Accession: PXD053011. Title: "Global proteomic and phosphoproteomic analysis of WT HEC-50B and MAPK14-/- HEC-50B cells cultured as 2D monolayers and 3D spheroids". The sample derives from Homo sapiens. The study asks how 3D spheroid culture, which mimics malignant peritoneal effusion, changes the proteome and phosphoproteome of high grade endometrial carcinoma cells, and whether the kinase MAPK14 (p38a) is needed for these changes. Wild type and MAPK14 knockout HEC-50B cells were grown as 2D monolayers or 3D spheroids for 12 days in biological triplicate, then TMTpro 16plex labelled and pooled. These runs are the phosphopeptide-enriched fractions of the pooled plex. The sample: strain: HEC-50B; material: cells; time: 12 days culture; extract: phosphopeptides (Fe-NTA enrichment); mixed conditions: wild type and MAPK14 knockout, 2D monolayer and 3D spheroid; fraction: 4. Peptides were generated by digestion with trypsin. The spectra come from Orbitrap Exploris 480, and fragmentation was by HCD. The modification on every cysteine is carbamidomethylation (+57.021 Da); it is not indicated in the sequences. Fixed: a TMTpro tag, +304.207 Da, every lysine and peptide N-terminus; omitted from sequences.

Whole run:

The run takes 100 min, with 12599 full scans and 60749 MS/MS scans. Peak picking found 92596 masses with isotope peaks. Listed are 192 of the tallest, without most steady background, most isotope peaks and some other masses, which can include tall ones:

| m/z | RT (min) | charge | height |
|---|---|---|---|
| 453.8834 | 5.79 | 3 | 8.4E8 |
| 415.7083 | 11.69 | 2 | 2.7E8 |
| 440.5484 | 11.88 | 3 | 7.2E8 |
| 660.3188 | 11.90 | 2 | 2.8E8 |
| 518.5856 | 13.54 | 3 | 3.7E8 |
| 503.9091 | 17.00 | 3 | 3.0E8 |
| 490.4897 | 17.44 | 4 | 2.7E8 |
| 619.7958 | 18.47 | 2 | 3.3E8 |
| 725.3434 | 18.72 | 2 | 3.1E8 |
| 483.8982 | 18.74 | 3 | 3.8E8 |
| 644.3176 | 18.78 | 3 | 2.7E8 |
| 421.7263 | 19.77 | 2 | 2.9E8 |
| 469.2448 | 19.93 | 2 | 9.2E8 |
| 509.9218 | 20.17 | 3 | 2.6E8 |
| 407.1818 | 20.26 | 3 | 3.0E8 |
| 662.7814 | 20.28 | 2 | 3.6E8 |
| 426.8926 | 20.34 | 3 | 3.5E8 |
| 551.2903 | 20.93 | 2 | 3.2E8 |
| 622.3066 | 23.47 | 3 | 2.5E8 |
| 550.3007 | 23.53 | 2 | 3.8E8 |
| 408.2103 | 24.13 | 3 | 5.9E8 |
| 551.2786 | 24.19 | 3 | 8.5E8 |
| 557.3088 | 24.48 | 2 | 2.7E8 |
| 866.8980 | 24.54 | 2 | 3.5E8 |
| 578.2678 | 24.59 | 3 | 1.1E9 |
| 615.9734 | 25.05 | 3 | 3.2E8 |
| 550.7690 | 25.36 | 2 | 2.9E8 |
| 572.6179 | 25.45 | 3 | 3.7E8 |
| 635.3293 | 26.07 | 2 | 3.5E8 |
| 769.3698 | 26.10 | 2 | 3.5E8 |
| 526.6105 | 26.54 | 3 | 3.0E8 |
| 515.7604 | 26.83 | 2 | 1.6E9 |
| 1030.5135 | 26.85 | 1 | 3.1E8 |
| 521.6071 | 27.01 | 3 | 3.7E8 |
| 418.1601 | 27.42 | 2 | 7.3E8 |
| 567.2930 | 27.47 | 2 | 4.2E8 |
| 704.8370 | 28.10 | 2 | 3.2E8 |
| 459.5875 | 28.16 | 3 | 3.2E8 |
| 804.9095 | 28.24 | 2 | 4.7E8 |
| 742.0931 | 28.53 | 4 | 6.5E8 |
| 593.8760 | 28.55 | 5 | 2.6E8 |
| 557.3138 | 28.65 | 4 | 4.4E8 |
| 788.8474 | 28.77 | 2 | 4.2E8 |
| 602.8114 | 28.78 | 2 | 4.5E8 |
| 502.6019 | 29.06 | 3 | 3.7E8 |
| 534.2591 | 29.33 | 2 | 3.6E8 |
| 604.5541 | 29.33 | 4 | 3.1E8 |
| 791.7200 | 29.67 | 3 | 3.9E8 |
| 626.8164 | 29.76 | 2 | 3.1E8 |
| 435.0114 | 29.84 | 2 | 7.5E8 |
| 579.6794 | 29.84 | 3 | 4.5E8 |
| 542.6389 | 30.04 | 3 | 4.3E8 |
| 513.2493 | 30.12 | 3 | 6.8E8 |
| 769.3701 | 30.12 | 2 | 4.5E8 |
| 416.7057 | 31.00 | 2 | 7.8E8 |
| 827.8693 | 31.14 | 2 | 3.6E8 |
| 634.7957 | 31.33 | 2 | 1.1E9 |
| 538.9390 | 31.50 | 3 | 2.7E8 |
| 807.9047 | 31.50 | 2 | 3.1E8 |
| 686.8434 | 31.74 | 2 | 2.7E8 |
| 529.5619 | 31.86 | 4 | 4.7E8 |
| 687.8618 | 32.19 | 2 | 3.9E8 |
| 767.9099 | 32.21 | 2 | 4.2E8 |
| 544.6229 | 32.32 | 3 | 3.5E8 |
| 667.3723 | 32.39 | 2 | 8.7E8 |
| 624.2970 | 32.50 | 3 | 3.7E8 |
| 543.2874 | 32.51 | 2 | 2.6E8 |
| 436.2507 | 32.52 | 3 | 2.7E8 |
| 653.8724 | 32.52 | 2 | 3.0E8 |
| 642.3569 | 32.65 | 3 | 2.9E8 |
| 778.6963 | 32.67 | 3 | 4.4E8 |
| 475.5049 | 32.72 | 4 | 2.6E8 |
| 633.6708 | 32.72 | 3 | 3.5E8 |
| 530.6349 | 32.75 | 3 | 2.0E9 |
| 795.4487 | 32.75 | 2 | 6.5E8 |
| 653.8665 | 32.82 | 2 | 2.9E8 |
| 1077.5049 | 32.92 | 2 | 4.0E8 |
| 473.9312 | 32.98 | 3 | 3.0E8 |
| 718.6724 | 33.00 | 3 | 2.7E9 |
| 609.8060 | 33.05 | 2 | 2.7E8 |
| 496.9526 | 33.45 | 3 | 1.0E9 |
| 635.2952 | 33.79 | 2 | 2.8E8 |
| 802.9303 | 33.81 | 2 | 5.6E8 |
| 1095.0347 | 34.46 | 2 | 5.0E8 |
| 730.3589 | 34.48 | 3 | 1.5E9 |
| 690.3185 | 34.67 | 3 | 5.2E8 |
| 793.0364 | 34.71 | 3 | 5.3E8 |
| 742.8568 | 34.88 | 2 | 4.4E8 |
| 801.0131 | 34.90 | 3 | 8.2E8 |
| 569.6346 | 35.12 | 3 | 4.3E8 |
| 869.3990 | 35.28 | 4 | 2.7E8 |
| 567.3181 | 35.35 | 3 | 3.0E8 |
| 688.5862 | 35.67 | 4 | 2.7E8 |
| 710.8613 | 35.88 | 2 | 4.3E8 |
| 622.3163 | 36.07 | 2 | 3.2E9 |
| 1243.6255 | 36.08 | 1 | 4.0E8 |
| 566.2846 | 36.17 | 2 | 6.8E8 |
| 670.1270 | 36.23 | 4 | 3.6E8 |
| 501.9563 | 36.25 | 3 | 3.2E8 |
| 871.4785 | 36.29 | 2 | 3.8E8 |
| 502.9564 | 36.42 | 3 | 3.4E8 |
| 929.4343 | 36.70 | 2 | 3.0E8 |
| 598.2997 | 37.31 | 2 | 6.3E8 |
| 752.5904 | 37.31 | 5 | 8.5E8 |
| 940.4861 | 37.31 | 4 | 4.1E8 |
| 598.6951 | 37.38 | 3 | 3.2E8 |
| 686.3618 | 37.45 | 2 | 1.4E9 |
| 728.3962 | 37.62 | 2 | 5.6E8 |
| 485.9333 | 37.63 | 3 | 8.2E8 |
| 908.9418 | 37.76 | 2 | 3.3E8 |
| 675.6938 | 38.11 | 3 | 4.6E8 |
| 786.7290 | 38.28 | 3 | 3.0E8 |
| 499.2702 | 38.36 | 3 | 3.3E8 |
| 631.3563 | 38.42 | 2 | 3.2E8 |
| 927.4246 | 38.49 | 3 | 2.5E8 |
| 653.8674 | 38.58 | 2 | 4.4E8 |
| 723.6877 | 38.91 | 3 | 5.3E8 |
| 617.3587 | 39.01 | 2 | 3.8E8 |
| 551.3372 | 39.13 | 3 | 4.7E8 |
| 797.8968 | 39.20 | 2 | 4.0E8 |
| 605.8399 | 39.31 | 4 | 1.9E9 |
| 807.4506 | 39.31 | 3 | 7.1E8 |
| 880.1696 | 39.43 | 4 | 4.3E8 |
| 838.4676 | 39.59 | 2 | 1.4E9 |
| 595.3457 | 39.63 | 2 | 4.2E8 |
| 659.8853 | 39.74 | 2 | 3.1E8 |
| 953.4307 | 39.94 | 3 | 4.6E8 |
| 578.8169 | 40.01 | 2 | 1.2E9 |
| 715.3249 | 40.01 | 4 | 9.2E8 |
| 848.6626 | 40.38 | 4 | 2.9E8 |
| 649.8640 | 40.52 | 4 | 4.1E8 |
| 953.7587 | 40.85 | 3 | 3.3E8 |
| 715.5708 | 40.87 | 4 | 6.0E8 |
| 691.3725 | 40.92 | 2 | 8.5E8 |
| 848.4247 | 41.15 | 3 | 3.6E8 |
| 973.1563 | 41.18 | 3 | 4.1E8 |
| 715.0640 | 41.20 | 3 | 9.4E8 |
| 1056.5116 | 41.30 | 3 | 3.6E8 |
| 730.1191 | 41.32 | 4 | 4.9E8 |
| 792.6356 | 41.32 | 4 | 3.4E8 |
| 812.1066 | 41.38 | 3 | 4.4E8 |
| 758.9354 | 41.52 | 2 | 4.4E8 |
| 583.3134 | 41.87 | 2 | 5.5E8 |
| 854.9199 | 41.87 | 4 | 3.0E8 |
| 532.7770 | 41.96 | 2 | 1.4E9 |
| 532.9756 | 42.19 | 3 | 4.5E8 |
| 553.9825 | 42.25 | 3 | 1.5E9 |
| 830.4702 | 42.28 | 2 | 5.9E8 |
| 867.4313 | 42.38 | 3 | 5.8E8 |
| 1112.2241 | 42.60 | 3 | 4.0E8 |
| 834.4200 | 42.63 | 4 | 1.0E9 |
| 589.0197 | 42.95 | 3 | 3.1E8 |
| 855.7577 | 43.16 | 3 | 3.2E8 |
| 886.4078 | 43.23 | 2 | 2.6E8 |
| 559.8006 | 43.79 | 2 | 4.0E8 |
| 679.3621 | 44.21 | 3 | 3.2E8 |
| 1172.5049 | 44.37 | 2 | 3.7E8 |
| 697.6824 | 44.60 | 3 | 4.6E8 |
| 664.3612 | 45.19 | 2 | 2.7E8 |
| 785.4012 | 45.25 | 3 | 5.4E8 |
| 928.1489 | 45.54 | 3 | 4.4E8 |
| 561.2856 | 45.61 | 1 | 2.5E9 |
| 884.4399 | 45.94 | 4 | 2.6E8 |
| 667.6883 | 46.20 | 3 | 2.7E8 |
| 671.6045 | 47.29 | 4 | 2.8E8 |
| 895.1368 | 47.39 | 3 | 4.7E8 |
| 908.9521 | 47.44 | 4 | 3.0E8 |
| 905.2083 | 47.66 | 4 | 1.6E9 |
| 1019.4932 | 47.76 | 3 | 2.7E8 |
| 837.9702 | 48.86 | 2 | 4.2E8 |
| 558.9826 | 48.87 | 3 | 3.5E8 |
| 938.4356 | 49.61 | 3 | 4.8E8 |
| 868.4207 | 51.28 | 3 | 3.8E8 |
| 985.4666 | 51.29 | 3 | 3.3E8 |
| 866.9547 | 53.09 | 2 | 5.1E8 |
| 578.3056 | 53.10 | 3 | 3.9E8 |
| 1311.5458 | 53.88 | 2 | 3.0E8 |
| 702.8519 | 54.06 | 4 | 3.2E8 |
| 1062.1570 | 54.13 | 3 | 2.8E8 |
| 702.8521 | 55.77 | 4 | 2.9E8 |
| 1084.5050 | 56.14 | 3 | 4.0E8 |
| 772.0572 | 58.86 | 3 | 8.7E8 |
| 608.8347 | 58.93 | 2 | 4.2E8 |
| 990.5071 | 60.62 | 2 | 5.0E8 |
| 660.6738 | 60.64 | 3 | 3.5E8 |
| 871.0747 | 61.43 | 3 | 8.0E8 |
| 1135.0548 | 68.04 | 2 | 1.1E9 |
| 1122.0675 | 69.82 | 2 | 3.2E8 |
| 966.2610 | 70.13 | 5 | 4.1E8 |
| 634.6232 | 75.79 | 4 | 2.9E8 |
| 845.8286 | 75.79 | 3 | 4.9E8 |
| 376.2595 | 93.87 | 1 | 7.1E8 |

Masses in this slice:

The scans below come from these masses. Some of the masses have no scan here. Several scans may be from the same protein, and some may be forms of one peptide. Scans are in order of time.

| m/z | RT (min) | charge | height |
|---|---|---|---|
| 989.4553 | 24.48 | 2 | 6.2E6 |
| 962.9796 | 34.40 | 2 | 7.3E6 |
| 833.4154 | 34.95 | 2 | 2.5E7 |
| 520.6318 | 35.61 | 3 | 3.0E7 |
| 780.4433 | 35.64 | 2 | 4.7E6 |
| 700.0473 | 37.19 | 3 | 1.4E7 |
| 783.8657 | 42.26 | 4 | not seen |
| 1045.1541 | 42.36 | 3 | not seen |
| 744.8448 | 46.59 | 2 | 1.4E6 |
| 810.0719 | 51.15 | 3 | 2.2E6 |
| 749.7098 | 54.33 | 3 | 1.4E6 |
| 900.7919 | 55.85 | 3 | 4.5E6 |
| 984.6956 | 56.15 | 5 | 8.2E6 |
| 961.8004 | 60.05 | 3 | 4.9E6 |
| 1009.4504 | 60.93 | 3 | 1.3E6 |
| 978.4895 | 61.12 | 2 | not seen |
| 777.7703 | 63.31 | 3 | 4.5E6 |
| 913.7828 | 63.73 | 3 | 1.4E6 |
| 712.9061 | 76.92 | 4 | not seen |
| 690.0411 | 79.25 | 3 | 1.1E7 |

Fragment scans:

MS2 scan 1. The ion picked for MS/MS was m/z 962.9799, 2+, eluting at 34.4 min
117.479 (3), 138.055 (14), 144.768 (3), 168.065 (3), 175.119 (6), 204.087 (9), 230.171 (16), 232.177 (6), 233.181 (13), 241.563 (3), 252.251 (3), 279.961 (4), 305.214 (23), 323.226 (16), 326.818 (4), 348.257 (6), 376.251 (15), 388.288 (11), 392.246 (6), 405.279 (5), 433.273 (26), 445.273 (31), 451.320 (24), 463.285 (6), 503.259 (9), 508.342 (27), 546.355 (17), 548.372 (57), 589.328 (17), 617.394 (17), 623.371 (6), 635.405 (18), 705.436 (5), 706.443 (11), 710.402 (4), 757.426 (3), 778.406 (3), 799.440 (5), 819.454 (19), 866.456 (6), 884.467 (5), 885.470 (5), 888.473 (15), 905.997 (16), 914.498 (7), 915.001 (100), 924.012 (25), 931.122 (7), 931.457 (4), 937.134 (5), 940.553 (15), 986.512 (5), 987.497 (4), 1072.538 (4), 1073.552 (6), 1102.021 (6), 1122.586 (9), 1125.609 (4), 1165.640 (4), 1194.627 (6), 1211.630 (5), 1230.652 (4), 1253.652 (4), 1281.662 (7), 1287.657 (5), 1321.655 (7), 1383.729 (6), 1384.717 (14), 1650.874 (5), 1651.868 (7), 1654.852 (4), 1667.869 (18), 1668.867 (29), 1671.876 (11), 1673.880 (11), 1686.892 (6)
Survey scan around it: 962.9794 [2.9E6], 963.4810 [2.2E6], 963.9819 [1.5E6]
Peak identities:
451.320: y1 +K
508.342: y2 +G
623.371: y3 +D
710.402: y4 +S
884.467: y6 +SS
1072.538: y8 +ST
376.251: b1 +A
866.456: y6-H2O
445.273: b2-H3PO4
348.257: a1
305.214: whole tag
885.470: y6 iso1
Rank 1: AS[Phospho]PGGVSTSSSDGK (moderate) or ASPGGVS[Phospho]TSSSDGK (very low) or ASPGGVST[Phospho]SSSDGK (very low)
Protein: Atrophin-1 (ATN1, P54259)

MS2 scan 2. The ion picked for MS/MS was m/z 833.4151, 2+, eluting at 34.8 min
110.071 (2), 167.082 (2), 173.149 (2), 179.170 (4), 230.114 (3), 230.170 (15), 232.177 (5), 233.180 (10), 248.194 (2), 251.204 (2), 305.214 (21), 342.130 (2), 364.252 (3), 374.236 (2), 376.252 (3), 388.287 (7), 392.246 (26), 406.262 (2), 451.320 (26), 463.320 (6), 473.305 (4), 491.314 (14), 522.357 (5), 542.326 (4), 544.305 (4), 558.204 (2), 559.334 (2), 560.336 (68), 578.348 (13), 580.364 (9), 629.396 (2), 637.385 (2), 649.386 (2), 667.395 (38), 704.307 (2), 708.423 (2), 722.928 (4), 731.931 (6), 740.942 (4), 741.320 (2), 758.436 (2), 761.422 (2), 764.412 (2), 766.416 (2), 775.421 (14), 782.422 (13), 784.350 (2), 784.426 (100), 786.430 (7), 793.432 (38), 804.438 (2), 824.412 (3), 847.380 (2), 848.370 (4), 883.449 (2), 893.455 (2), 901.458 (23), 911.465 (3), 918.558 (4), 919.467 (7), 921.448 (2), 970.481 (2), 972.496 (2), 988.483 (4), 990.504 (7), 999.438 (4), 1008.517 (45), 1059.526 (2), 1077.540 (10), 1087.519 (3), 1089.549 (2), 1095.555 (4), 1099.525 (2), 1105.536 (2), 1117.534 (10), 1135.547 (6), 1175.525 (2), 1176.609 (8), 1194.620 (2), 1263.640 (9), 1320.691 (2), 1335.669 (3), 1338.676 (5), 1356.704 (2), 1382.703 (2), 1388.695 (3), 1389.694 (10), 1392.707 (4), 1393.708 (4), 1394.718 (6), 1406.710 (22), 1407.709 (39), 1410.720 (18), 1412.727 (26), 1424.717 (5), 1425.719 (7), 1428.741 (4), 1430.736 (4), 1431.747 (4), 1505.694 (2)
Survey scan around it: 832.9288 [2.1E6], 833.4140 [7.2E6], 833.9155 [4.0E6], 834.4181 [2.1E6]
Peak identities:
451.320: y1 +K
580.364: y2 +E
667.395: y3 +S
782.422: y4 +D
911.465: y5 +E
1008.517: y6 +P
1175.525: y7 +S[Phospho]
392.246: b1 +S
491.314: b2 +V
999.438: b6
649.386: y3-H2O
764.412: y4-H2O
893.455: y5-H2O
990.504: y6-H2O
1077.540: y7-H3PO4
1176.609: y8-H3PO4
473.305: b2-H2O
560.336: b3-H3PO4
786.430: b5-H3PO4
901.458: b6-H3PO4
988.483: b7-H3PO4
1117.534: b8-H3PO4
364.252: a1
463.320: a2
784.426: parent-H3PO4++
824.412: parent-H2O++
342.130: int PED
558.204: int PEDSE
305.214: whole tag
Rank 1: SVS[Phospho]PEDSEK (very high)
Protein: Replication factor C subunit 1 (RFC1, P35251)

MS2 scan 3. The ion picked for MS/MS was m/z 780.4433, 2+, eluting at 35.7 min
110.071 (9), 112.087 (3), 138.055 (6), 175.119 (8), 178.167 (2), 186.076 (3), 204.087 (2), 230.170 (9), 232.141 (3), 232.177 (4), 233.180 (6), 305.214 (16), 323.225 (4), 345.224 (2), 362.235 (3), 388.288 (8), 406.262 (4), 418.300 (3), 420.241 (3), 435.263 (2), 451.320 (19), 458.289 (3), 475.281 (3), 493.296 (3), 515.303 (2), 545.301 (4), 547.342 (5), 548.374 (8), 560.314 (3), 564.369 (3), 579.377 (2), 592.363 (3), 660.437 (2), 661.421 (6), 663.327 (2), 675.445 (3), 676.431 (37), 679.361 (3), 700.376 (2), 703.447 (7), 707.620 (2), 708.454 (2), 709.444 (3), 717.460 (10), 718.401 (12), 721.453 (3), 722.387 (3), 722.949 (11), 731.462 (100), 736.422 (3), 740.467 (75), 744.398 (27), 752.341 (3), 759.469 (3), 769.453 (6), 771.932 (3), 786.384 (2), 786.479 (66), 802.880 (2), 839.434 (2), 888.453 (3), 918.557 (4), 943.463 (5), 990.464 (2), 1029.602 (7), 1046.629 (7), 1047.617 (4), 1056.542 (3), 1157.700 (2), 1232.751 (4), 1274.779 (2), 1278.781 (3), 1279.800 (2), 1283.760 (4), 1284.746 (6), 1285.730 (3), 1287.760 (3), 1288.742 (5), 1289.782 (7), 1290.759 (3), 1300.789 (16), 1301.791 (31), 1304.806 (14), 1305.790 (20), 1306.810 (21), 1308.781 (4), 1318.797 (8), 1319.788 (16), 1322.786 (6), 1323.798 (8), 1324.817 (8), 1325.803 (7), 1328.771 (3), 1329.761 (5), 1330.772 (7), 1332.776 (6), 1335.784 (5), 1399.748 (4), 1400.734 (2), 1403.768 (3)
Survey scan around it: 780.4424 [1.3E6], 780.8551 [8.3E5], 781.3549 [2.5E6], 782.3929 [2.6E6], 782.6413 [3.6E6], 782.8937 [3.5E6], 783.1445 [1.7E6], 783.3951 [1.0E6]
Peak identities:
451.320: y1 +K
579.377: y2 +Q
676.431: y3 +P
418.300: b1 +L
547.342: b2 +E
703.447: b3 +R
759.469: y4-H3PO4
839.434: y4-H2O
458.289: y5-H3PO4++
786.479: b4-H3PO4
675.445: a3
731.462: parent-H3PO4++
771.932: parent-NH3++
112.087: imm R-NH3
305.214: whole tag
Rank 1: LERT[Phospho]PQK (very high)
Protein: Replication factor C subunit 1 (RFC1, P35251)

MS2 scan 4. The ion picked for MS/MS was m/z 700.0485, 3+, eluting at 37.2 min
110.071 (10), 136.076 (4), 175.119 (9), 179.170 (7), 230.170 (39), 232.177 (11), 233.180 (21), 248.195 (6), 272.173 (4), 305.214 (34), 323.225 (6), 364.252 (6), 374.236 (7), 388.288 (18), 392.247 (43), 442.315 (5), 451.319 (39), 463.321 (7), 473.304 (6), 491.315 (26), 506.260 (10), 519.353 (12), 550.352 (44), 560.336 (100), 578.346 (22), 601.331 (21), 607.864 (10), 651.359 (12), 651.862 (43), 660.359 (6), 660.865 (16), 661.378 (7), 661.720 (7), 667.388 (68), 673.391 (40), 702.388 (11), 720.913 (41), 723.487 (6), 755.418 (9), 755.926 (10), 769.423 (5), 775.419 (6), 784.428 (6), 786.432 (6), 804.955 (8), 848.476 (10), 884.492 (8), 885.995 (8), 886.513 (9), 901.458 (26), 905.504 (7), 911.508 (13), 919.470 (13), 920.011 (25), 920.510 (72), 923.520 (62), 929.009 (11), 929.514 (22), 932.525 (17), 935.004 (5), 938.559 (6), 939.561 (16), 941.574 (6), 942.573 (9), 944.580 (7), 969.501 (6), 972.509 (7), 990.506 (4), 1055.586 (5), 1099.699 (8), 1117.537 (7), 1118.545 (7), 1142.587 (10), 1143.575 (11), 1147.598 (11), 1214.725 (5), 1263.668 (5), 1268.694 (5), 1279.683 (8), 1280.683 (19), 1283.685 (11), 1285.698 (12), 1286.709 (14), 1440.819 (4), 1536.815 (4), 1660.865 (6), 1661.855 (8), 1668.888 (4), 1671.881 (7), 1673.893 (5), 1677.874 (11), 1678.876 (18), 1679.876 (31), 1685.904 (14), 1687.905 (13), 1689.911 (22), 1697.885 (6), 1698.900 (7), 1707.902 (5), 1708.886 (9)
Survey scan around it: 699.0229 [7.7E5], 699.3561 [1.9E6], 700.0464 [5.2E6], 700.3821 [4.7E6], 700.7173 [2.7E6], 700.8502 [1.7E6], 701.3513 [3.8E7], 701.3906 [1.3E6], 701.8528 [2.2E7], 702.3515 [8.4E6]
Against scan 2, this peptide measures about 432.31 Da heavier. Recurring here: that scan's b1, b2 and y1. Moved by the same mass: scan 2's y3 to 1099.699 (y4 here), y4 to 1214.725 (y5 here), y6 to 1440.819 (y7 here).
Peak identities:
451.319: y1 +K
442.315: y2++ +K
1099.699: y4 +SE
550.352: y4++
1214.725: y5 +D
607.864: y5++
1440.819: y7 +PE
720.913: y7++
392.247: b1 +S
491.315: b2 +V
755.418: y8-H3PO4++
804.955: y9-H3PO4++
473.304: b2-H2O
560.336: b3-H3PO4
786.432: b5-H3PO4
901.458: b6-H3PO4
1117.537: b8-H3PO4
775.419: b9-H3PO4++
364.252: a1
463.321: a2
667.388: parent-H3PO4+++
990.506: int PEDSEK
305.214: whole tag
755.926: y8-H3PO4++ iso1
1118.545: b8-H3PO4 iso1
Rank 1: SVS[Phospho]PEDSEKK (very high)
Protein: Replication factor C subunit 1 (RFC1, P35251)

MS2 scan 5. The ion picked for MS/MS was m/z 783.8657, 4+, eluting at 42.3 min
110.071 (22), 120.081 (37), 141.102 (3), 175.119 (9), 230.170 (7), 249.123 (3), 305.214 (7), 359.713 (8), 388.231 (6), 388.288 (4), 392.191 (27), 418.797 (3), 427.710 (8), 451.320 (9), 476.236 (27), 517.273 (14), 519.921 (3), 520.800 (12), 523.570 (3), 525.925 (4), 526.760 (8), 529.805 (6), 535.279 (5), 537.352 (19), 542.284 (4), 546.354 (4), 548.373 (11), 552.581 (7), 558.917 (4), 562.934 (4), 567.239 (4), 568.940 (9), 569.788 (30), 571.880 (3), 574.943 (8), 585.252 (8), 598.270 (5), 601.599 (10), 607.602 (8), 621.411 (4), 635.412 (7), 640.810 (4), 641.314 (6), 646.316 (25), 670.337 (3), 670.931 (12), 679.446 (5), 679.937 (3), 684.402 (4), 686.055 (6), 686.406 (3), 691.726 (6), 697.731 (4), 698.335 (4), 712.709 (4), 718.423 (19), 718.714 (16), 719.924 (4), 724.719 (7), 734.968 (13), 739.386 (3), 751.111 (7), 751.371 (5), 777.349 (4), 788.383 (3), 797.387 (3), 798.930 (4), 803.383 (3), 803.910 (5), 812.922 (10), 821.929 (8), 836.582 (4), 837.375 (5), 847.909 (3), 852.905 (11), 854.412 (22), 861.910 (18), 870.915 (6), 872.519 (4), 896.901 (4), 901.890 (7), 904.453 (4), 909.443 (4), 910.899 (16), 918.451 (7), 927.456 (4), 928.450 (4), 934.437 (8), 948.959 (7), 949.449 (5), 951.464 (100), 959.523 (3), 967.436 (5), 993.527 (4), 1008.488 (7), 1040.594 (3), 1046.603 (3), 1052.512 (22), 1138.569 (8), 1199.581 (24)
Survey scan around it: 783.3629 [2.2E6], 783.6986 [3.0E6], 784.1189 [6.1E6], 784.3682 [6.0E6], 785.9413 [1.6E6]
Peak identities:
175.119: y1 +R
388.231: y3 +NV
517.273: y4 +E
646.316: y5 +E
392.191: y6++ +H
854.412: y7 +A
427.710: y7++
951.464: y8 +P
476.236: y8++
1052.512: y9 +T
526.760: y9++
1199.581: y10 +F
948.959: y17++
535.279: b6++
910.899: b13++
607.602: b13+++
967.436: b14++ +I
934.437: y8-NH3
718.423: b4-H3PO4
359.713: b4-H3PO4++
1138.569: b7-H3PO4
569.788: b7-H3PO4++
797.387: b12-H3PO4++
861.910: b13-H3PO4++
901.890: b13-H2O++
918.451: b14-H3PO4++
249.123: int FT
585.252: int PPSSSE
110.071: imm H
120.081: imm F
305.214: whole tag
Rank 1: RTSS[Phospho]PRS[Phospho]PPSSSEIFTPAHEENVR (moderate) or RTS[Phospho]SPRS[Phospho]PPSSSEIFTPAHEENVR (very low) or RT[Phospho]SSPRS[Phospho]PPSSSEIFTPAHEENVR (very low)
Protein: Mapk-regulated corepressor-interacting protein 1 (MCRIP1, C9JLW8)

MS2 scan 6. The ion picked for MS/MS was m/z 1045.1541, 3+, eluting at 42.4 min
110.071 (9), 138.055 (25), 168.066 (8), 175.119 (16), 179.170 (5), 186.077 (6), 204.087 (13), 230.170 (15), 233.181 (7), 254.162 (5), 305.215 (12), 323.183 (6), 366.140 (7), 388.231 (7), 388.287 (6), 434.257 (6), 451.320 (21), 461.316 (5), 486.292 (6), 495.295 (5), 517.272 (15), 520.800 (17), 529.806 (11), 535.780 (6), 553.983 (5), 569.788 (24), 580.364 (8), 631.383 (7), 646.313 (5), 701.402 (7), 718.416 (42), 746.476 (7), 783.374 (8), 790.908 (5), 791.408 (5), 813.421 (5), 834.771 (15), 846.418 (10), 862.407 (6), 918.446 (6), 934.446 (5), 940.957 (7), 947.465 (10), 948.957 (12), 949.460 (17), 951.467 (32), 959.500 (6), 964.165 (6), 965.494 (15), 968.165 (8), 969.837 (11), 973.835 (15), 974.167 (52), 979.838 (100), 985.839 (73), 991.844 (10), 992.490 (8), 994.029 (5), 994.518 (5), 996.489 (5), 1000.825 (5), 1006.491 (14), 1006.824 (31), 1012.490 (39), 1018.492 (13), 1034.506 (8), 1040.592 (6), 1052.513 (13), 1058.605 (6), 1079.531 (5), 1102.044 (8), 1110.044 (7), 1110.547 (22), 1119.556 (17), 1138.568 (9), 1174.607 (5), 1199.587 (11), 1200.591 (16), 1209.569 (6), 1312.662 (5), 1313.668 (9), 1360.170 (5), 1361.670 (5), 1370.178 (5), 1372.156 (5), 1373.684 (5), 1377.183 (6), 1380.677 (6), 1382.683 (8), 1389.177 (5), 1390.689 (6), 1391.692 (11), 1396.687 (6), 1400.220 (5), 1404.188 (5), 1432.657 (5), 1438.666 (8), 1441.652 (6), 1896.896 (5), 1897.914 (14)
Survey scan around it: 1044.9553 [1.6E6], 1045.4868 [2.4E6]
Peak identities:
175.119: y1 +R
388.231: y3 +NV
517.272: y4 +E
646.313: y5 +E
783.374: y6 +H
951.467: y8 +PA
1052.513: y9 +T
1199.587: y10 +F
1312.662: y11 +I
1896.896: y17
948.957: y17++
461.316: b1 +R
934.446: y8-NH3
1034.506: y9-H2O
1110.044: y20-H3PO4++
631.383: b3-H2O
718.416: b4-H3PO4
486.292: b6-H3PO4++
1138.568: b7-H3PO4
569.788: b7-H3PO4++
918.446: b14-H3PO4++
110.071: imm H
305.215: whole tag
949.460: y17++ iso1
1110.547: y20-H3PO4++ iso1
1200.591: y10 iso1
1313.668: y11 iso1
1897.914: y17 iso1
Rank 1: RTSS[Phospho]PRS[Phospho]PPSSSEIFTPAHEENVR at M+1 (moderate) or RTS[Phospho]SPRS[Phospho]PPSSSEIFTPAHEENVR at M+1 (very low)
Protein: Mapk-regulated corepressor-interacting protein 1 (MCRIP1, C9JLW8)

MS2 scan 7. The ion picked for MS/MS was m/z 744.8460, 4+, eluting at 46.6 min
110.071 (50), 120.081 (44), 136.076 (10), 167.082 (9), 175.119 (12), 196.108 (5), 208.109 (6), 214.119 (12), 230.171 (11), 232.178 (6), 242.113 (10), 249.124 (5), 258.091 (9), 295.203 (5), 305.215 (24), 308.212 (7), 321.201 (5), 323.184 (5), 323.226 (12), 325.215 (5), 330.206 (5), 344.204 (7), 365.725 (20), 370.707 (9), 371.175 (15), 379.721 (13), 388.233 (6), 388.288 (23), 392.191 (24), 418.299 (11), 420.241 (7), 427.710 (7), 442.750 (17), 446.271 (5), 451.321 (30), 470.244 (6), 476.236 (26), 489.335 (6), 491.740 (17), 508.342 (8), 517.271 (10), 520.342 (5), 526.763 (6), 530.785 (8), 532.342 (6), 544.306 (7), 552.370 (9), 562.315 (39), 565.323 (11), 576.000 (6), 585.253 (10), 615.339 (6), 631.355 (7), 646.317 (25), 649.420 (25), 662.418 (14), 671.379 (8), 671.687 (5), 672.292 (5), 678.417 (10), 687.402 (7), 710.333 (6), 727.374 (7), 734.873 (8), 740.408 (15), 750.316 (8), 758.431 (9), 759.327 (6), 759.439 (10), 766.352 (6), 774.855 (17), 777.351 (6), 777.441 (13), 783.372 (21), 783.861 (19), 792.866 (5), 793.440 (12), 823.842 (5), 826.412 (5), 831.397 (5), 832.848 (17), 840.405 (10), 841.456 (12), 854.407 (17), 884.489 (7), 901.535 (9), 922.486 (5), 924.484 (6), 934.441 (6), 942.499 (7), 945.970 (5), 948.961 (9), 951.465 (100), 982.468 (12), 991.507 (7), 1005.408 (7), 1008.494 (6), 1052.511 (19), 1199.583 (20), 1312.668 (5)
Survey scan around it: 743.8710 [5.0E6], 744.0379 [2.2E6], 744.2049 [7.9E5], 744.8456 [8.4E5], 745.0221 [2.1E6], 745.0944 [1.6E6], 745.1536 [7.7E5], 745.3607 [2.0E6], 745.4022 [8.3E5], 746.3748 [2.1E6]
Peak identities:
175.119: y1 +R
388.233: y3 +NV
517.271: y4 +E
646.317: y5 +E
783.372: y6 +H
392.191: y6++
854.407: y7 +A
427.710: y7++
951.465: y8 +P
476.236: y8++
1052.511: y9 +T
526.763: y9++
1199.583: y10 +F
1312.668: y11 +I
948.961: y17++
832.848: b12++
766.352: y6-NH3
934.441: y8-NH3
562.315: b3-H3PO4
982.468: b6-H3PO4
491.740: b6-H3PO4++
672.292: b9-H2O++
759.327: b11-H2O++
783.861: b12-H3PO4++
823.842: b12-H2O++
840.405: b13-H3PO4++
214.119: int NV
249.124: int FT
585.253: int PPSSSE
110.071: imm H
120.081: imm F
305.215: whole tag
Rank 1: TSS[Phospho]PRS[Phospho]PPSSSEIFTPAHEENVR (low) or T[Phospho]SSPRS[Phospho]PPSSSEIFTPAHEENVR (very low) or TS[Phospho]SPRS[Phospho]PPSSSEIFTPAHEENVR (very low)
Protein: Mapk-regulated corepressor-interacting protein 1 (MCRIP1, C9JLW8)

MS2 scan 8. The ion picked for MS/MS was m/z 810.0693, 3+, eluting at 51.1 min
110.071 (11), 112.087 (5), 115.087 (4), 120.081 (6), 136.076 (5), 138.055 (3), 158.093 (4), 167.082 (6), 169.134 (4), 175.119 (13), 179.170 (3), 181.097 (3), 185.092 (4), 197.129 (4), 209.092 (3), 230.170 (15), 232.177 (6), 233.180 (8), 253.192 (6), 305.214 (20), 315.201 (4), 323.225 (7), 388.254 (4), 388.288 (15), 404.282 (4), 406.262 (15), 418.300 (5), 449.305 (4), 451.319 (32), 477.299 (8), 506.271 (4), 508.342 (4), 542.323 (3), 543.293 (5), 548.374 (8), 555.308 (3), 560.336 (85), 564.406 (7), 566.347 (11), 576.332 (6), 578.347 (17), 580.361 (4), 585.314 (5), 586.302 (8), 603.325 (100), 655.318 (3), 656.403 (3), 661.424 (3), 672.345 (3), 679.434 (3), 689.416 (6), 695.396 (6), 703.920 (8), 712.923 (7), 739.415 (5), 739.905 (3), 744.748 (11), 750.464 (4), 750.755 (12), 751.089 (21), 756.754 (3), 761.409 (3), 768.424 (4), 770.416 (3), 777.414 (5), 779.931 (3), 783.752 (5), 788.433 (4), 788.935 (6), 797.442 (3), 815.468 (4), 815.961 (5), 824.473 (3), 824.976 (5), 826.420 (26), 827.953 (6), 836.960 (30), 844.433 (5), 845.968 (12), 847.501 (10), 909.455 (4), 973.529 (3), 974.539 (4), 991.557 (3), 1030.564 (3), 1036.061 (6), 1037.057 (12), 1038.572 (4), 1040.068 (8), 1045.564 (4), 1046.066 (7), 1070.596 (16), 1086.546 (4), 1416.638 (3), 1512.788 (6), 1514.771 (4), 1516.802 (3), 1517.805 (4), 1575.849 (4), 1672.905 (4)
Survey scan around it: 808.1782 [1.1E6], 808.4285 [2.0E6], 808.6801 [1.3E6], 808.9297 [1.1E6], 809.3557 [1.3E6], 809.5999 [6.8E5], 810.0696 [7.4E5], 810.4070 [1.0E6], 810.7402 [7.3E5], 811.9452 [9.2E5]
Peak identities:
175.119: y1 +R
506.271: y4 +PSF
603.325: y5 +P
406.262: b1 +T
477.299: b2 +A
158.093: y1-NH3
585.314: y5-H2O
586.302: y5-NH3
672.345: y6-H3PO4
826.420: y8-H3PO4
739.905: y11-H3PO4++
1575.849: y12-H3PO4
788.433: y12-H3PO4++
1672.905: y13-H3PO4
836.960: y13-H3PO4++
560.336: b3-H3PO4
703.920: b8-H3PO4++
449.305: a2
777.414: parent-H3PO4+++
167.082: int PS-H2O
185.092: int PS
847.501: int PPGYK
112.087: imm R-NH3
120.081: imm F
136.076: imm Y
305.214: whole tag
788.935: y12-H3PO4++ iso1
Rank 1: TAT[Phospho]PPGYKPGS[Phospho]PPSFR (very high)
Protein: Atrophin-1 (ATN1, P54259)

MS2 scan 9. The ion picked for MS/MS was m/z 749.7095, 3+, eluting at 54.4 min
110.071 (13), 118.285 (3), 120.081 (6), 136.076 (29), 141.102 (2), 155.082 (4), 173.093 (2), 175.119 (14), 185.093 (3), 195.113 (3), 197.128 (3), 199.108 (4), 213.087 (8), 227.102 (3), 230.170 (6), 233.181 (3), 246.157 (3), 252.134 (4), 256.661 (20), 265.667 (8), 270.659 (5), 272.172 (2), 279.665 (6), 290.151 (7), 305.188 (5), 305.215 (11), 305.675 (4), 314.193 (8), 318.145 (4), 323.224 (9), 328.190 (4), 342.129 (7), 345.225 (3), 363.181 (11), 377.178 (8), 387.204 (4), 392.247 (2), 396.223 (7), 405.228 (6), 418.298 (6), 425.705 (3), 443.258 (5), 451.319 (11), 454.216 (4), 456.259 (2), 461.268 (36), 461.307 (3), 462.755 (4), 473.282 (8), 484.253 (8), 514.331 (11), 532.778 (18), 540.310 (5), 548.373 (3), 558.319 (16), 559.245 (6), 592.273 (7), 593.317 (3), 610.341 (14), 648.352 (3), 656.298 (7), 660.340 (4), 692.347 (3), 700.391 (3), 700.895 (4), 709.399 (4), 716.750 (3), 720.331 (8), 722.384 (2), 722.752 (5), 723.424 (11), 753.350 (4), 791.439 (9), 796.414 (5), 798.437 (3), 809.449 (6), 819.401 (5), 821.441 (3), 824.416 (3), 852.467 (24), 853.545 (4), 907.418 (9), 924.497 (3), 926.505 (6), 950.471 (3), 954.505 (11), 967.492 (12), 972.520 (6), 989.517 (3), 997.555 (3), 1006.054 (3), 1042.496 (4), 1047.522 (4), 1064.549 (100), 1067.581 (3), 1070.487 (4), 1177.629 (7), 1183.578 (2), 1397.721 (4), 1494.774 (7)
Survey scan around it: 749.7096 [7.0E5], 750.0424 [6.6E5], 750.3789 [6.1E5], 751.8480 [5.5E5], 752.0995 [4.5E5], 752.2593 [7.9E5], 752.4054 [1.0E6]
Peak identities:
175.119: y1 +R
246.157: y2 +A
345.225: y3 +V
473.282: y4 +Q
610.341: y5 +H
305.675: y5++
723.424: y6 +L
852.467: y7 +E
967.492: y8 +D
484.253: y8++
1064.549: y9 +P
532.778: y9++
1177.629: y10 +I
1397.721: y12 +GY
1494.774: y13 +P
796.414: y14++ +P
392.247: b1 +S
559.245: b2 +S[Phospho]
656.298: b3 +P
753.350: b4 +P
907.418: b6 +PG
1070.487: b7 +Y
1183.578: b8 +I
456.259: y4-NH3
593.317: y5-NH3
950.471: y8-NH3
1047.522: y9-NH3
461.268: b2-H3PO4
558.319: b3-H3PO4
809.449: b6-H3PO4
972.520: b7-H3PO4
1042.496: a7
155.082: int PG
185.093: int PD-CO
195.113: int PP
213.087: int PD
252.134: int PPG
318.145: int PGY
342.129: int PDE
592.273: int PDELH
720.331: int PDELHQ
110.071: imm H
136.076: imm Y
305.215: whole tag
Rank 1: SS[Phospho]PPPGYIPDELHQVAR (high)
Protein: Mitogen-activated protein kinase kinase kinase 2 (MAP3K2, Q9Y2U5)

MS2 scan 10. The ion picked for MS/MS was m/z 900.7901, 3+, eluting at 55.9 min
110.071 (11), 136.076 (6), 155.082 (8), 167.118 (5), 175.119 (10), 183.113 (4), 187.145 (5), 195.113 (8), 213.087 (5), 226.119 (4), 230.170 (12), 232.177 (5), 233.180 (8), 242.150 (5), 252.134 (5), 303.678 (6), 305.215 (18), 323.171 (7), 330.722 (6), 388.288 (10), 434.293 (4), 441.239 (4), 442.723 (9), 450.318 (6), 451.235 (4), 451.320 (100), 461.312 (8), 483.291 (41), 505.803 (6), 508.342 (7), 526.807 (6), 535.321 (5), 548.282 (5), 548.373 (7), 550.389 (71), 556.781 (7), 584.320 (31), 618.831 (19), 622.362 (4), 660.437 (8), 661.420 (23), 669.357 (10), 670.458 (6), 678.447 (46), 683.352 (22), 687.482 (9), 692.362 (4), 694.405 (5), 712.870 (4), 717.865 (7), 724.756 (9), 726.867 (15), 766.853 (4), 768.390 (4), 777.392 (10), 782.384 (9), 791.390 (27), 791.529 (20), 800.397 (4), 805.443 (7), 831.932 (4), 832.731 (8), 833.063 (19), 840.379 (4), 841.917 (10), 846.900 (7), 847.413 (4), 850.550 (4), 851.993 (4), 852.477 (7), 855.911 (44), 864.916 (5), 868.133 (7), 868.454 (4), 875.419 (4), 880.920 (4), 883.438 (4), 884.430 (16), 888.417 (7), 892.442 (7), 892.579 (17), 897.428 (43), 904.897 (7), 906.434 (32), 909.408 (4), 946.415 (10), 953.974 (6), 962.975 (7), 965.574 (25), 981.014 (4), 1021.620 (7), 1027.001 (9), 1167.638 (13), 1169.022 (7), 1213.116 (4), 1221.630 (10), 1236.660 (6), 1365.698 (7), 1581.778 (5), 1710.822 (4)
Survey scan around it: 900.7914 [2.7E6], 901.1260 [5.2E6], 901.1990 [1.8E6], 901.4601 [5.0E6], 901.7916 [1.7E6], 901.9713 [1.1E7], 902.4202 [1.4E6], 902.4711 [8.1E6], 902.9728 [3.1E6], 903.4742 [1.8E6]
Peak identities:
451.320: y1 +K
550.389: y2 +V
678.447: y3 +Q
791.529: y4 +L
892.579: y5 +T
1021.620: y6 +E
461.312: b1 +R
687.482: b3 +II
850.550: b4 +Y
965.574: b5 +D
483.291: b5++
526.807: b6++ +S
1167.638: b7 +D
584.320: b7++
840.379: b11++
904.897: b12++ +E
434.293: y1-NH3
660.437: y3-H2O
661.420: y3-NH3
670.458: b3-NH3
1236.660: b8-H3PO4
618.831: b8-H3PO4++
1365.698: b9-H3PO4
683.352: b9-H3PO4++
726.867: b10-H3PO4++
766.853: b10-H2O++
1581.778: b11-H3PO4
791.390: b11-H3PO4++
1710.822: b12-H3PO4
855.911: b12-H3PO4++
906.434: b13-H3PO4++
946.415: b13-H2O++
962.975: b14-H3PO4++
1027.001: b15-H3PO4++
868.133: parent-H3PO4+++
242.150: int LQ
136.076: imm Y
305.215: whole tag
Rank 1: RIIYDSDS[Phospho]ESEETLQVK (very high)
Protein: Replication factor C subunit 1 (RFC1, P35251)

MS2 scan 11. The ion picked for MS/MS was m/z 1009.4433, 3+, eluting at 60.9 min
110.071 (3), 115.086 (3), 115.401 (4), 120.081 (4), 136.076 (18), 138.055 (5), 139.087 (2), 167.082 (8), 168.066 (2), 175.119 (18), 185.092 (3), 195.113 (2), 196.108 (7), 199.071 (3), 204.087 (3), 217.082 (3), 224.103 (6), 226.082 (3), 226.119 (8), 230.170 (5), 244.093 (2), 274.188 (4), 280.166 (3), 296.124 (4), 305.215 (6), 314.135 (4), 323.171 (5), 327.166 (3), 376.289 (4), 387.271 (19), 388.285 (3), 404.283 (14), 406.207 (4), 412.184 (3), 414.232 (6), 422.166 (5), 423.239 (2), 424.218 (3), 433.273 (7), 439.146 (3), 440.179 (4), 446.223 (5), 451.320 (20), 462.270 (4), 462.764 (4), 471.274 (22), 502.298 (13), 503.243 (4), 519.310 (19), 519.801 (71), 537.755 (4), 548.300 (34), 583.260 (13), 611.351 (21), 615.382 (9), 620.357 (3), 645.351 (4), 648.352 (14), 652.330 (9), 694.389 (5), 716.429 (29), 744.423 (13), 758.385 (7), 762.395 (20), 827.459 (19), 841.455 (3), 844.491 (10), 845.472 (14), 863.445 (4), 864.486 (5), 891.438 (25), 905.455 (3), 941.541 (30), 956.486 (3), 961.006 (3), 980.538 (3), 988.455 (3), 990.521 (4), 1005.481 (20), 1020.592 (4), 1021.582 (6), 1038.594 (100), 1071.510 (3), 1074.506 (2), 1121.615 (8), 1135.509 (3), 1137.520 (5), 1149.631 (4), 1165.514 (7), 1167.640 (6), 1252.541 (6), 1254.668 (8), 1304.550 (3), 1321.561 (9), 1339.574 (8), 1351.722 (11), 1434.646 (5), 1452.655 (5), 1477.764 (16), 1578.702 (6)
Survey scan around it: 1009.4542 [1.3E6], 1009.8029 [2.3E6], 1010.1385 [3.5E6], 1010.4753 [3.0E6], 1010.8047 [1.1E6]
Peak identities:
451.320: y1 +K
611.351: y2 +C
758.385: y3 +M[Oxidation]
905.455: y4 +F
1135.509: y6 +DD
433.273: b1 +Q
548.300: b2 +D
645.351: b3 +P
744.423: b4 +V
845.472: b5 +T
1121.615: b7 +YI
694.389: y3-CH4SO
841.455: y4-CH4SO
956.486: y5-CH4SO
1071.510: y6-CH4SO
827.459: b5-H2O
990.521: b6-H2O
716.429: a4
120.081: imm F
136.076: imm Y
305.215: whole tag
Rank 1: QDPVTYIS[Phospho]ETDEEDDFM[Oxidation]CK (low) or QDPVTYISET[Phospho]DEEDDFM[Oxidation]CK (low)
Protein: Replication factor C subunit 1 (RFC1, P35251)

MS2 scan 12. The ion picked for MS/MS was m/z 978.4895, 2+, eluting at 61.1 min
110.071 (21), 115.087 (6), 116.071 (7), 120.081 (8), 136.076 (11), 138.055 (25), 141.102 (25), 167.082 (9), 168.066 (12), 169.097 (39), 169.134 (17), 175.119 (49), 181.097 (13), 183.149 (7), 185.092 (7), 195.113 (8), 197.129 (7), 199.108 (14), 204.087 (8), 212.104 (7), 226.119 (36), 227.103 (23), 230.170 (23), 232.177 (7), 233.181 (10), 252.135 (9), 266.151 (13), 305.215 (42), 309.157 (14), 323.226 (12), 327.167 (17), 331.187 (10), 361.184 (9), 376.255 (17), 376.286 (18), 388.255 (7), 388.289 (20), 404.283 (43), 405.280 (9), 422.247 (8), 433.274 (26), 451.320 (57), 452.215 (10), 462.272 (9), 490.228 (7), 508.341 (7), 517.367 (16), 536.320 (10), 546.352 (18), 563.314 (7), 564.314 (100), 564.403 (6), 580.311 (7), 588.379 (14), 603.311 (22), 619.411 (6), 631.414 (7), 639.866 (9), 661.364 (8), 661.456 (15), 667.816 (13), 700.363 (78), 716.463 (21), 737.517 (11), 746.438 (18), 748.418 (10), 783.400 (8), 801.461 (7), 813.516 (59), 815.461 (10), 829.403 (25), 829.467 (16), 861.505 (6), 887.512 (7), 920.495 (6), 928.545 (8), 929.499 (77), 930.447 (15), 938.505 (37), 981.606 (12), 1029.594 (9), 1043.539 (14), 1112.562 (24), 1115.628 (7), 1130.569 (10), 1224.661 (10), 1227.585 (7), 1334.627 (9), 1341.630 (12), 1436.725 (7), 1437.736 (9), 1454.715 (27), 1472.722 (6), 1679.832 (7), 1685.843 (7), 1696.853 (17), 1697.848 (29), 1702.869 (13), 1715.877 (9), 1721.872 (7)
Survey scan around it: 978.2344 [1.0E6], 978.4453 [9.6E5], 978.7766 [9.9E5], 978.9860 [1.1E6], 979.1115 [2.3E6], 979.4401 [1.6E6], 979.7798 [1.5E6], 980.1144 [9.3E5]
Peak identities:
175.119: y1 +R
361.184: y3 +AD
490.228: y4 +E
603.311: y5 +I
829.403: y7 +PE
930.447: y8 +T
1043.539: y9 +L
404.283: b1 +V
517.367: b2 +L
631.414: b3 +N
746.438: b4 +D
1112.562: y10-H3PO4
1227.585: y11-H3PO4
1341.630: y12-H3PO4
1454.715: y13-H3PO4
815.461: b5-H3PO4
928.545: b6-H3PO4
1029.594: b7-H3PO4
376.286: a1
929.499: parent-H3PO4++
305.215: whole tag
Rank 1: VLNDS[Phospho]LTPEIEADR (very high)
Protein: Dachshund homolog 1 (DACH1, Q9UI36)

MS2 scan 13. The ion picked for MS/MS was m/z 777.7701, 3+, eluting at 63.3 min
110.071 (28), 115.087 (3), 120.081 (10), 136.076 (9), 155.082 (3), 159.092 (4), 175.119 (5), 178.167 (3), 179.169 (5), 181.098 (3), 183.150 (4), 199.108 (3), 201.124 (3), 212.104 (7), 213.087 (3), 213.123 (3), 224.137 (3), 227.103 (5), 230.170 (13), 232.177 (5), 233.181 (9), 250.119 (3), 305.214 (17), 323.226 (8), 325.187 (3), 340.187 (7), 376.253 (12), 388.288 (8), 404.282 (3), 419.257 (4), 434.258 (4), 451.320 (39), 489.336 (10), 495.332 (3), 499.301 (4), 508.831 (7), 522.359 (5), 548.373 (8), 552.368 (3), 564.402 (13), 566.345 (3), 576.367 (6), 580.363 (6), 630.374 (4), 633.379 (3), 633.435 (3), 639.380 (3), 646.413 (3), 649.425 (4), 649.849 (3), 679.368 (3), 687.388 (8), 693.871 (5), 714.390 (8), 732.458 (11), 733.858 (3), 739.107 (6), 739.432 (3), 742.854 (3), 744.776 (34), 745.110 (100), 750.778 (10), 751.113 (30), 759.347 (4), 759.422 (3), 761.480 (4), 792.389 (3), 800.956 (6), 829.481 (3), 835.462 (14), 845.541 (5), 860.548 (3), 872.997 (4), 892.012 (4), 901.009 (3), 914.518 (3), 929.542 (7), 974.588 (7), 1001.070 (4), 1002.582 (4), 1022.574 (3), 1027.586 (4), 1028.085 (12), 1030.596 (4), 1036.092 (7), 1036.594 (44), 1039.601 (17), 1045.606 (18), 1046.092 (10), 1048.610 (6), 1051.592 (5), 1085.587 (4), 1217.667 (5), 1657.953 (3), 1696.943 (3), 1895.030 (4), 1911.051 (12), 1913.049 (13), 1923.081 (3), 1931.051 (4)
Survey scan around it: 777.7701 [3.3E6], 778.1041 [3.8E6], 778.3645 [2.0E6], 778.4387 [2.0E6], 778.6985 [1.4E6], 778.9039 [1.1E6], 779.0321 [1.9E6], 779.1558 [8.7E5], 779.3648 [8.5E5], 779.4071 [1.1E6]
Peak identities:
451.320: y1 +K
564.402: y2 +L
679.368: y8++
376.253: b1 +A
489.336: b2 +L
576.367: b3 +S
732.458: b5 +GV
845.541: b6 +L
974.588: b7 +E
1217.667: b9 +QD
687.388: b10++ +R
800.956: b12++ +VQ
761.480: y4-H3PO4
860.548: y5-H3PO4
508.831: y6-H3PO4++
566.345: y7-H3PO4++
630.374: y8-H3PO4++
1657.953: y12-H3PO4
829.481: y12-H3PO4++
872.997: y13-H3PO4++
929.542: y14-H3PO4++
835.462: b13-H3PO4++
892.012: b14-H3PO4++
548.373: a3
745.110: parent-H3PO4+++
305.214: whole tag
Rank 1: ALSGVLEQDRVQS[Phospho]LK (very high)
Protein: Isoform 2 of HBS1-like protein (HBS1L, Q9Y450-2) (or a close relative)

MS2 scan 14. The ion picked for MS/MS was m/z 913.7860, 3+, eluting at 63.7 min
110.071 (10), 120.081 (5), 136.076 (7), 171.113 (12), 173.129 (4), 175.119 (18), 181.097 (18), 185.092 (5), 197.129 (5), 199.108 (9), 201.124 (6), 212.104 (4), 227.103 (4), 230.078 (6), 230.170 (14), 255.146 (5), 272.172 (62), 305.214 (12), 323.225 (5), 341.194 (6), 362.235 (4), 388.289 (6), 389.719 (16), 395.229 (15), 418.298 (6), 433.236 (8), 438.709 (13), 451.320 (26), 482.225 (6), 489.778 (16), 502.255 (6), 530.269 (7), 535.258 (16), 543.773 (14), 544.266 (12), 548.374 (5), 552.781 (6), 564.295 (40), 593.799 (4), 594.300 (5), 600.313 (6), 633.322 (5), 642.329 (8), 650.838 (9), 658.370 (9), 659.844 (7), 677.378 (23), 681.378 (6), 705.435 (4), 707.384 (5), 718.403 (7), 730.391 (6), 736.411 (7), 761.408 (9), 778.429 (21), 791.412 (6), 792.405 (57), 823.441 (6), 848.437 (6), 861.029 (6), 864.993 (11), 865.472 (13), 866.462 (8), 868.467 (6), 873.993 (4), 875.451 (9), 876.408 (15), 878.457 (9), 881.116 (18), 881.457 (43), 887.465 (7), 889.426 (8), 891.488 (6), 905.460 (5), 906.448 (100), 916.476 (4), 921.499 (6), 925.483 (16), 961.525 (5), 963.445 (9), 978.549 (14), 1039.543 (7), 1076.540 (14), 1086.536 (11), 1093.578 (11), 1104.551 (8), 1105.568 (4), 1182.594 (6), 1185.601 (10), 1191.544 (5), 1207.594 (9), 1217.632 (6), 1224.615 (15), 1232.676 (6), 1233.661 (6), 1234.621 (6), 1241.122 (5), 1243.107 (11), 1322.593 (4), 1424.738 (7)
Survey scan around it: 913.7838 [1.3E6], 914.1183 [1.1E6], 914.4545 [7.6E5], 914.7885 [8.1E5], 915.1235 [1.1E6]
Peak identities:
175.119: y1 +R
272.172: y2 +P
876.408: y7
438.709: y7++
963.445: y8 +S
482.225: y8++
1191.544: y10 +DI
1322.593: y11 +M
362.235: b1 +G
564.295: b3 +SD
677.378: b4 +I
792.405: b5 +D
906.448: b6 +N
1104.551: b8 +PT
1217.632: b9 +L
255.146: y2-NH3
341.194: y3-H3PO4
681.378: y6-H3PO4
778.429: y7-H3PO4
389.719: y7-H3PO4++
865.472: y8-H3PO4
433.236: y8-H3PO4++
978.549: y9-H3PO4
489.778: y9-H3PO4++
1093.578: y10-H3PO4
1224.615: y11-H3PO4
1424.738: y13-H3PO4
868.467: y16-H3PO4++
925.483: y17-H3PO4++
1039.543: y19-H3PO4++
889.426: b6-NH3
1086.536: b8-H2O
1185.601: b20-H3PO4++
878.457: a6
881.116: parent-H3PO4+++
171.113: int PT-CO
173.129: int TV-CO
181.097: int PT-H2O
185.092: int SP
199.108: int PT
201.124: int TV
212.104: int NP
230.078: int DN
395.229: int ISPP
305.214: whole tag
881.457: parent-H3PO4+++ iso1
Rank 1: GSDIDNPTLTVMDISPPSRS[Phospho]PR (high)
Protein: Mitogen-activated protein kinase kinase kinase 2 (MAP3K2, Q9Y2U5)

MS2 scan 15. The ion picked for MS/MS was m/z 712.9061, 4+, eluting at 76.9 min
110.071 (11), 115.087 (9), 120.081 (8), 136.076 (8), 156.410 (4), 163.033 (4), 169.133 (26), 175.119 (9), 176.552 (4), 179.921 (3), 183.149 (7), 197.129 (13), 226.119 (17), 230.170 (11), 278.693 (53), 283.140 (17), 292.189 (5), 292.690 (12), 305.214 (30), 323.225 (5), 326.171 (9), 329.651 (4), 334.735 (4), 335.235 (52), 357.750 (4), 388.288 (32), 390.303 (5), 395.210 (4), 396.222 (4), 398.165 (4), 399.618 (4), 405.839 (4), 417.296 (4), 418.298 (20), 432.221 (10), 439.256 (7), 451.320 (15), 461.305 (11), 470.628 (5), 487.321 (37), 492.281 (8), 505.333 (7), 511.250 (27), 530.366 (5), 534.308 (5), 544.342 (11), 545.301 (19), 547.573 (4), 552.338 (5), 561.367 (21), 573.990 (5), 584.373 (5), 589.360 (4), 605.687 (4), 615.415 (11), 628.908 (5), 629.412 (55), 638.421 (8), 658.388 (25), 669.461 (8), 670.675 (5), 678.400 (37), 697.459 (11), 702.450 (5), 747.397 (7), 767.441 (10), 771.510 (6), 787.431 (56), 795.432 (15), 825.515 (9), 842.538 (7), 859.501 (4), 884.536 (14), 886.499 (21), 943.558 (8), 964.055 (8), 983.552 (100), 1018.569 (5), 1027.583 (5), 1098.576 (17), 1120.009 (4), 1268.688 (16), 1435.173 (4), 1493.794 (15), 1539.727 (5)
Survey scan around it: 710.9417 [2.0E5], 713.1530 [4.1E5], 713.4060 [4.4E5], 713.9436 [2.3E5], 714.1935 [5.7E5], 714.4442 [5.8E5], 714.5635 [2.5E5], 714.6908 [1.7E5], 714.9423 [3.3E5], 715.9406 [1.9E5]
Peak identities:
175.119: y1 +R
432.221: y3 +QE
545.301: y4 +L
658.388: y5 +I
787.431: y6 +E
886.499: y7 +V
983.552: y8 +P
492.281: y8++
1098.576: y9 +D
1268.688: y11 +GL
1493.794: y13 +PQ
747.397: y13++
1027.583: y15++ +QK
418.298: b1 +I
795.432: b4 +S[Phospho]PI
678.400: b6++ +QK
1018.569: y15-H2O++
487.321: b2-H3PO4
584.373: b3-H3PO4
697.459: b4-H3PO4
825.515: b5-H3PO4
629.412: b6-H3PO4++
884.536: b11-H3PO4++
390.303: a1
767.441: a4
169.133: int PV-CO
197.129: int PV
226.119: int PQ
283.140: int PQG
326.171: int LDP
396.222: int PQGL
439.256: int PVEI
511.250: int PQGLD
552.338: int PVEIL
561.367: int QK
305.214: whole tag
Rank 1: IS[Phospho]PIQKPQGLDPVEILQER (high)
Protein: SWI/SNF-related matrix-associated actin-dependent regulator of chromatin subfamily A member 2 (SMARCA2, P51531)

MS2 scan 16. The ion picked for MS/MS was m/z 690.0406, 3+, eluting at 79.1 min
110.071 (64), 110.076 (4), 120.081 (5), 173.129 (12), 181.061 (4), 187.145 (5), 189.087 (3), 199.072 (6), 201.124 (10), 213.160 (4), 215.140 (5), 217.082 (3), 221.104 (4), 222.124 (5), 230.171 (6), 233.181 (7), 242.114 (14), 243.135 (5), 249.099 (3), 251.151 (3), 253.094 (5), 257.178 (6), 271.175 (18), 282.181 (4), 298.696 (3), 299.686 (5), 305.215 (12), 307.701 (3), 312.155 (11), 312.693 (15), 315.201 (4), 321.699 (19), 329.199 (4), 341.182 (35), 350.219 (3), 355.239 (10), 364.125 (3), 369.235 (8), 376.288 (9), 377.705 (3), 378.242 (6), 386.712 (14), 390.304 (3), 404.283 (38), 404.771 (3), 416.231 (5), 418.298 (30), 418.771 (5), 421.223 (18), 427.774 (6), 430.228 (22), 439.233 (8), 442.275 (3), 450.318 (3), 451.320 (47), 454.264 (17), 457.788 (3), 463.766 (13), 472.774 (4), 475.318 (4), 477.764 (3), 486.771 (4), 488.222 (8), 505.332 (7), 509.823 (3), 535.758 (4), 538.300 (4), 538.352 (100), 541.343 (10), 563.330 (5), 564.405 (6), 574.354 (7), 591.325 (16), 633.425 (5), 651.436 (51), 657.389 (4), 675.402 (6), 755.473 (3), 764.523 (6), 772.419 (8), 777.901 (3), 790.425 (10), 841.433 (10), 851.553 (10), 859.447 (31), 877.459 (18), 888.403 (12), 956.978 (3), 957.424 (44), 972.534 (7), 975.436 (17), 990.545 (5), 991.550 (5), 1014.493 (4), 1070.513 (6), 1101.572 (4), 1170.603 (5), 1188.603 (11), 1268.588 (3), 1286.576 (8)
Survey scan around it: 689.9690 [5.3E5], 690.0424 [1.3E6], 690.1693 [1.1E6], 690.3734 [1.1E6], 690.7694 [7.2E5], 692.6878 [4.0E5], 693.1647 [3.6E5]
Peak identities:
451.320: y1 +K
538.352: y2 +S
651.436: y3 +L
764.523: y4 +L
851.553: y5 +S
418.298: b1 +L
505.332: b2 +S
888.403: b5 +S[Phospho]TD
975.436: b6 +S
633.425: y3-H2O
574.354: b3-H3PO4
675.402: b4-H3PO4
790.425: b5-H3PO4
877.459: b6-H3PO4
957.424: b6-H2O
990.545: b7-H3PO4
1070.513: b7-H2O
1286.576: b9-H2O
390.304: a1
305.215: whole tag
991.550: b7-H3PO4 iso1
Rank 1: LSS[Phospho]TDSLESLLSK (moderate) or LSST[Phospho]DSLESLLSK (very low)
Protein: Isoform 2 of HBS1-like protein (HBS1L, Q9Y450-2)

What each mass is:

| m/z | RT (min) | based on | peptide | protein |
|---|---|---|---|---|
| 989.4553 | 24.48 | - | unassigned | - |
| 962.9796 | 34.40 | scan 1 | AS[Phospho]PGGVSTSSSDGK (site uncertain) | ATN1 |
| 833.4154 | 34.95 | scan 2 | SVS[Phospho]PEDSEK | RFC1 |
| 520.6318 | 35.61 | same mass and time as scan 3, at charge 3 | LERT[Phospho]PQK | RFC1 |
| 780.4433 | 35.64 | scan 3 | LERT[Phospho]PQK | RFC1 |
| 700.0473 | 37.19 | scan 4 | SVS[Phospho]PEDSEKK | RFC1 |
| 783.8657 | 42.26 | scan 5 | RTSS[Phospho]PRS[Phospho]PPSSSEIFTPAHEENVR (site uncertain) | MCRIP1 |
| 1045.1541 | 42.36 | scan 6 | RTSS[Phospho]PRS[Phospho]PPSSSEIFTPAHEENVR at M+1 (site uncertain) | MCRIP1 |
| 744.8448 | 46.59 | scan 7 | TSS[Phospho]PRS[Phospho]PPSSSEIFTPAHEENVR (site uncertain) | MCRIP1 |
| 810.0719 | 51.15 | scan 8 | TAT[Phospho]PPGYKPGS[Phospho]PPSFR | ATN1 |
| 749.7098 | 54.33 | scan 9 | SS[Phospho]PPPGYIPDELHQVAR | MAP3K2 |
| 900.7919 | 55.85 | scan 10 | RIIYDSDS[Phospho]ESEETLQVK | RFC1 |
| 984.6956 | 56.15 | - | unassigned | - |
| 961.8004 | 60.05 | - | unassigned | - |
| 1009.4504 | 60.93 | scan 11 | QDPVTYIS[Phospho]ETDEEDDFM[Oxidation]CK (site uncertain) | RFC1 |
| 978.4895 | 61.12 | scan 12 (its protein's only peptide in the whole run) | VLNDS[Phospho]LTPEIEADR | DACH1 (rests on one peptide) |
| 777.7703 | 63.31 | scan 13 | ALSGVLEQDRVQS[Phospho]LK | HBS1L (or a close relative) |
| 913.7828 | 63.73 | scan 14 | GSDIDNPTLTVMDISPPSRS[Phospho]PR | MAP3K2 |
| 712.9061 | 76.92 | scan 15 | IS[Phospho]PIQKPQGLDPVEILQER | SMARCA2 |
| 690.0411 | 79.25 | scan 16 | LSS[Phospho]TDSLESLLSK (site uncertain) | HBS1L |

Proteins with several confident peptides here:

- Scans 1 and 8: 2 peptides of Atrophin-1 (ATN1, P54259). These scans cover residues 33-46 and 651-666 of its 1190 residues.
- Scans 2, 3, 4, 10 and 11: 5 peptides of Replication factor C subunit 1 (RFC1, P35251). These scans cover residues 64-80, 101-119, 366-375 and 503-509 of its 1148 residues.
- Scans 5, 6 and 7: 2 peptides of Mapk-regulated corepressor-interacting protein 1 (MCRIP1, C9JLW8). These scans cover residues 15-38 of its 97 residues.
- Scans 9 and 14: 2 peptides of Mitogen-activated protein kinase kinase kinase 2 (MAP3K2, Q9Y2U5). These scans cover residues 163-179 and 330-351 of its 619 residues.
- Scans 13 and 16: 2 peptides of Isoform 2 of HBS1-like protein (HBS1L, Q9Y450-2). These scans cover residues 115-129 and 244-256 of its 632 residues. 1 of the peptides could also come from a close relative.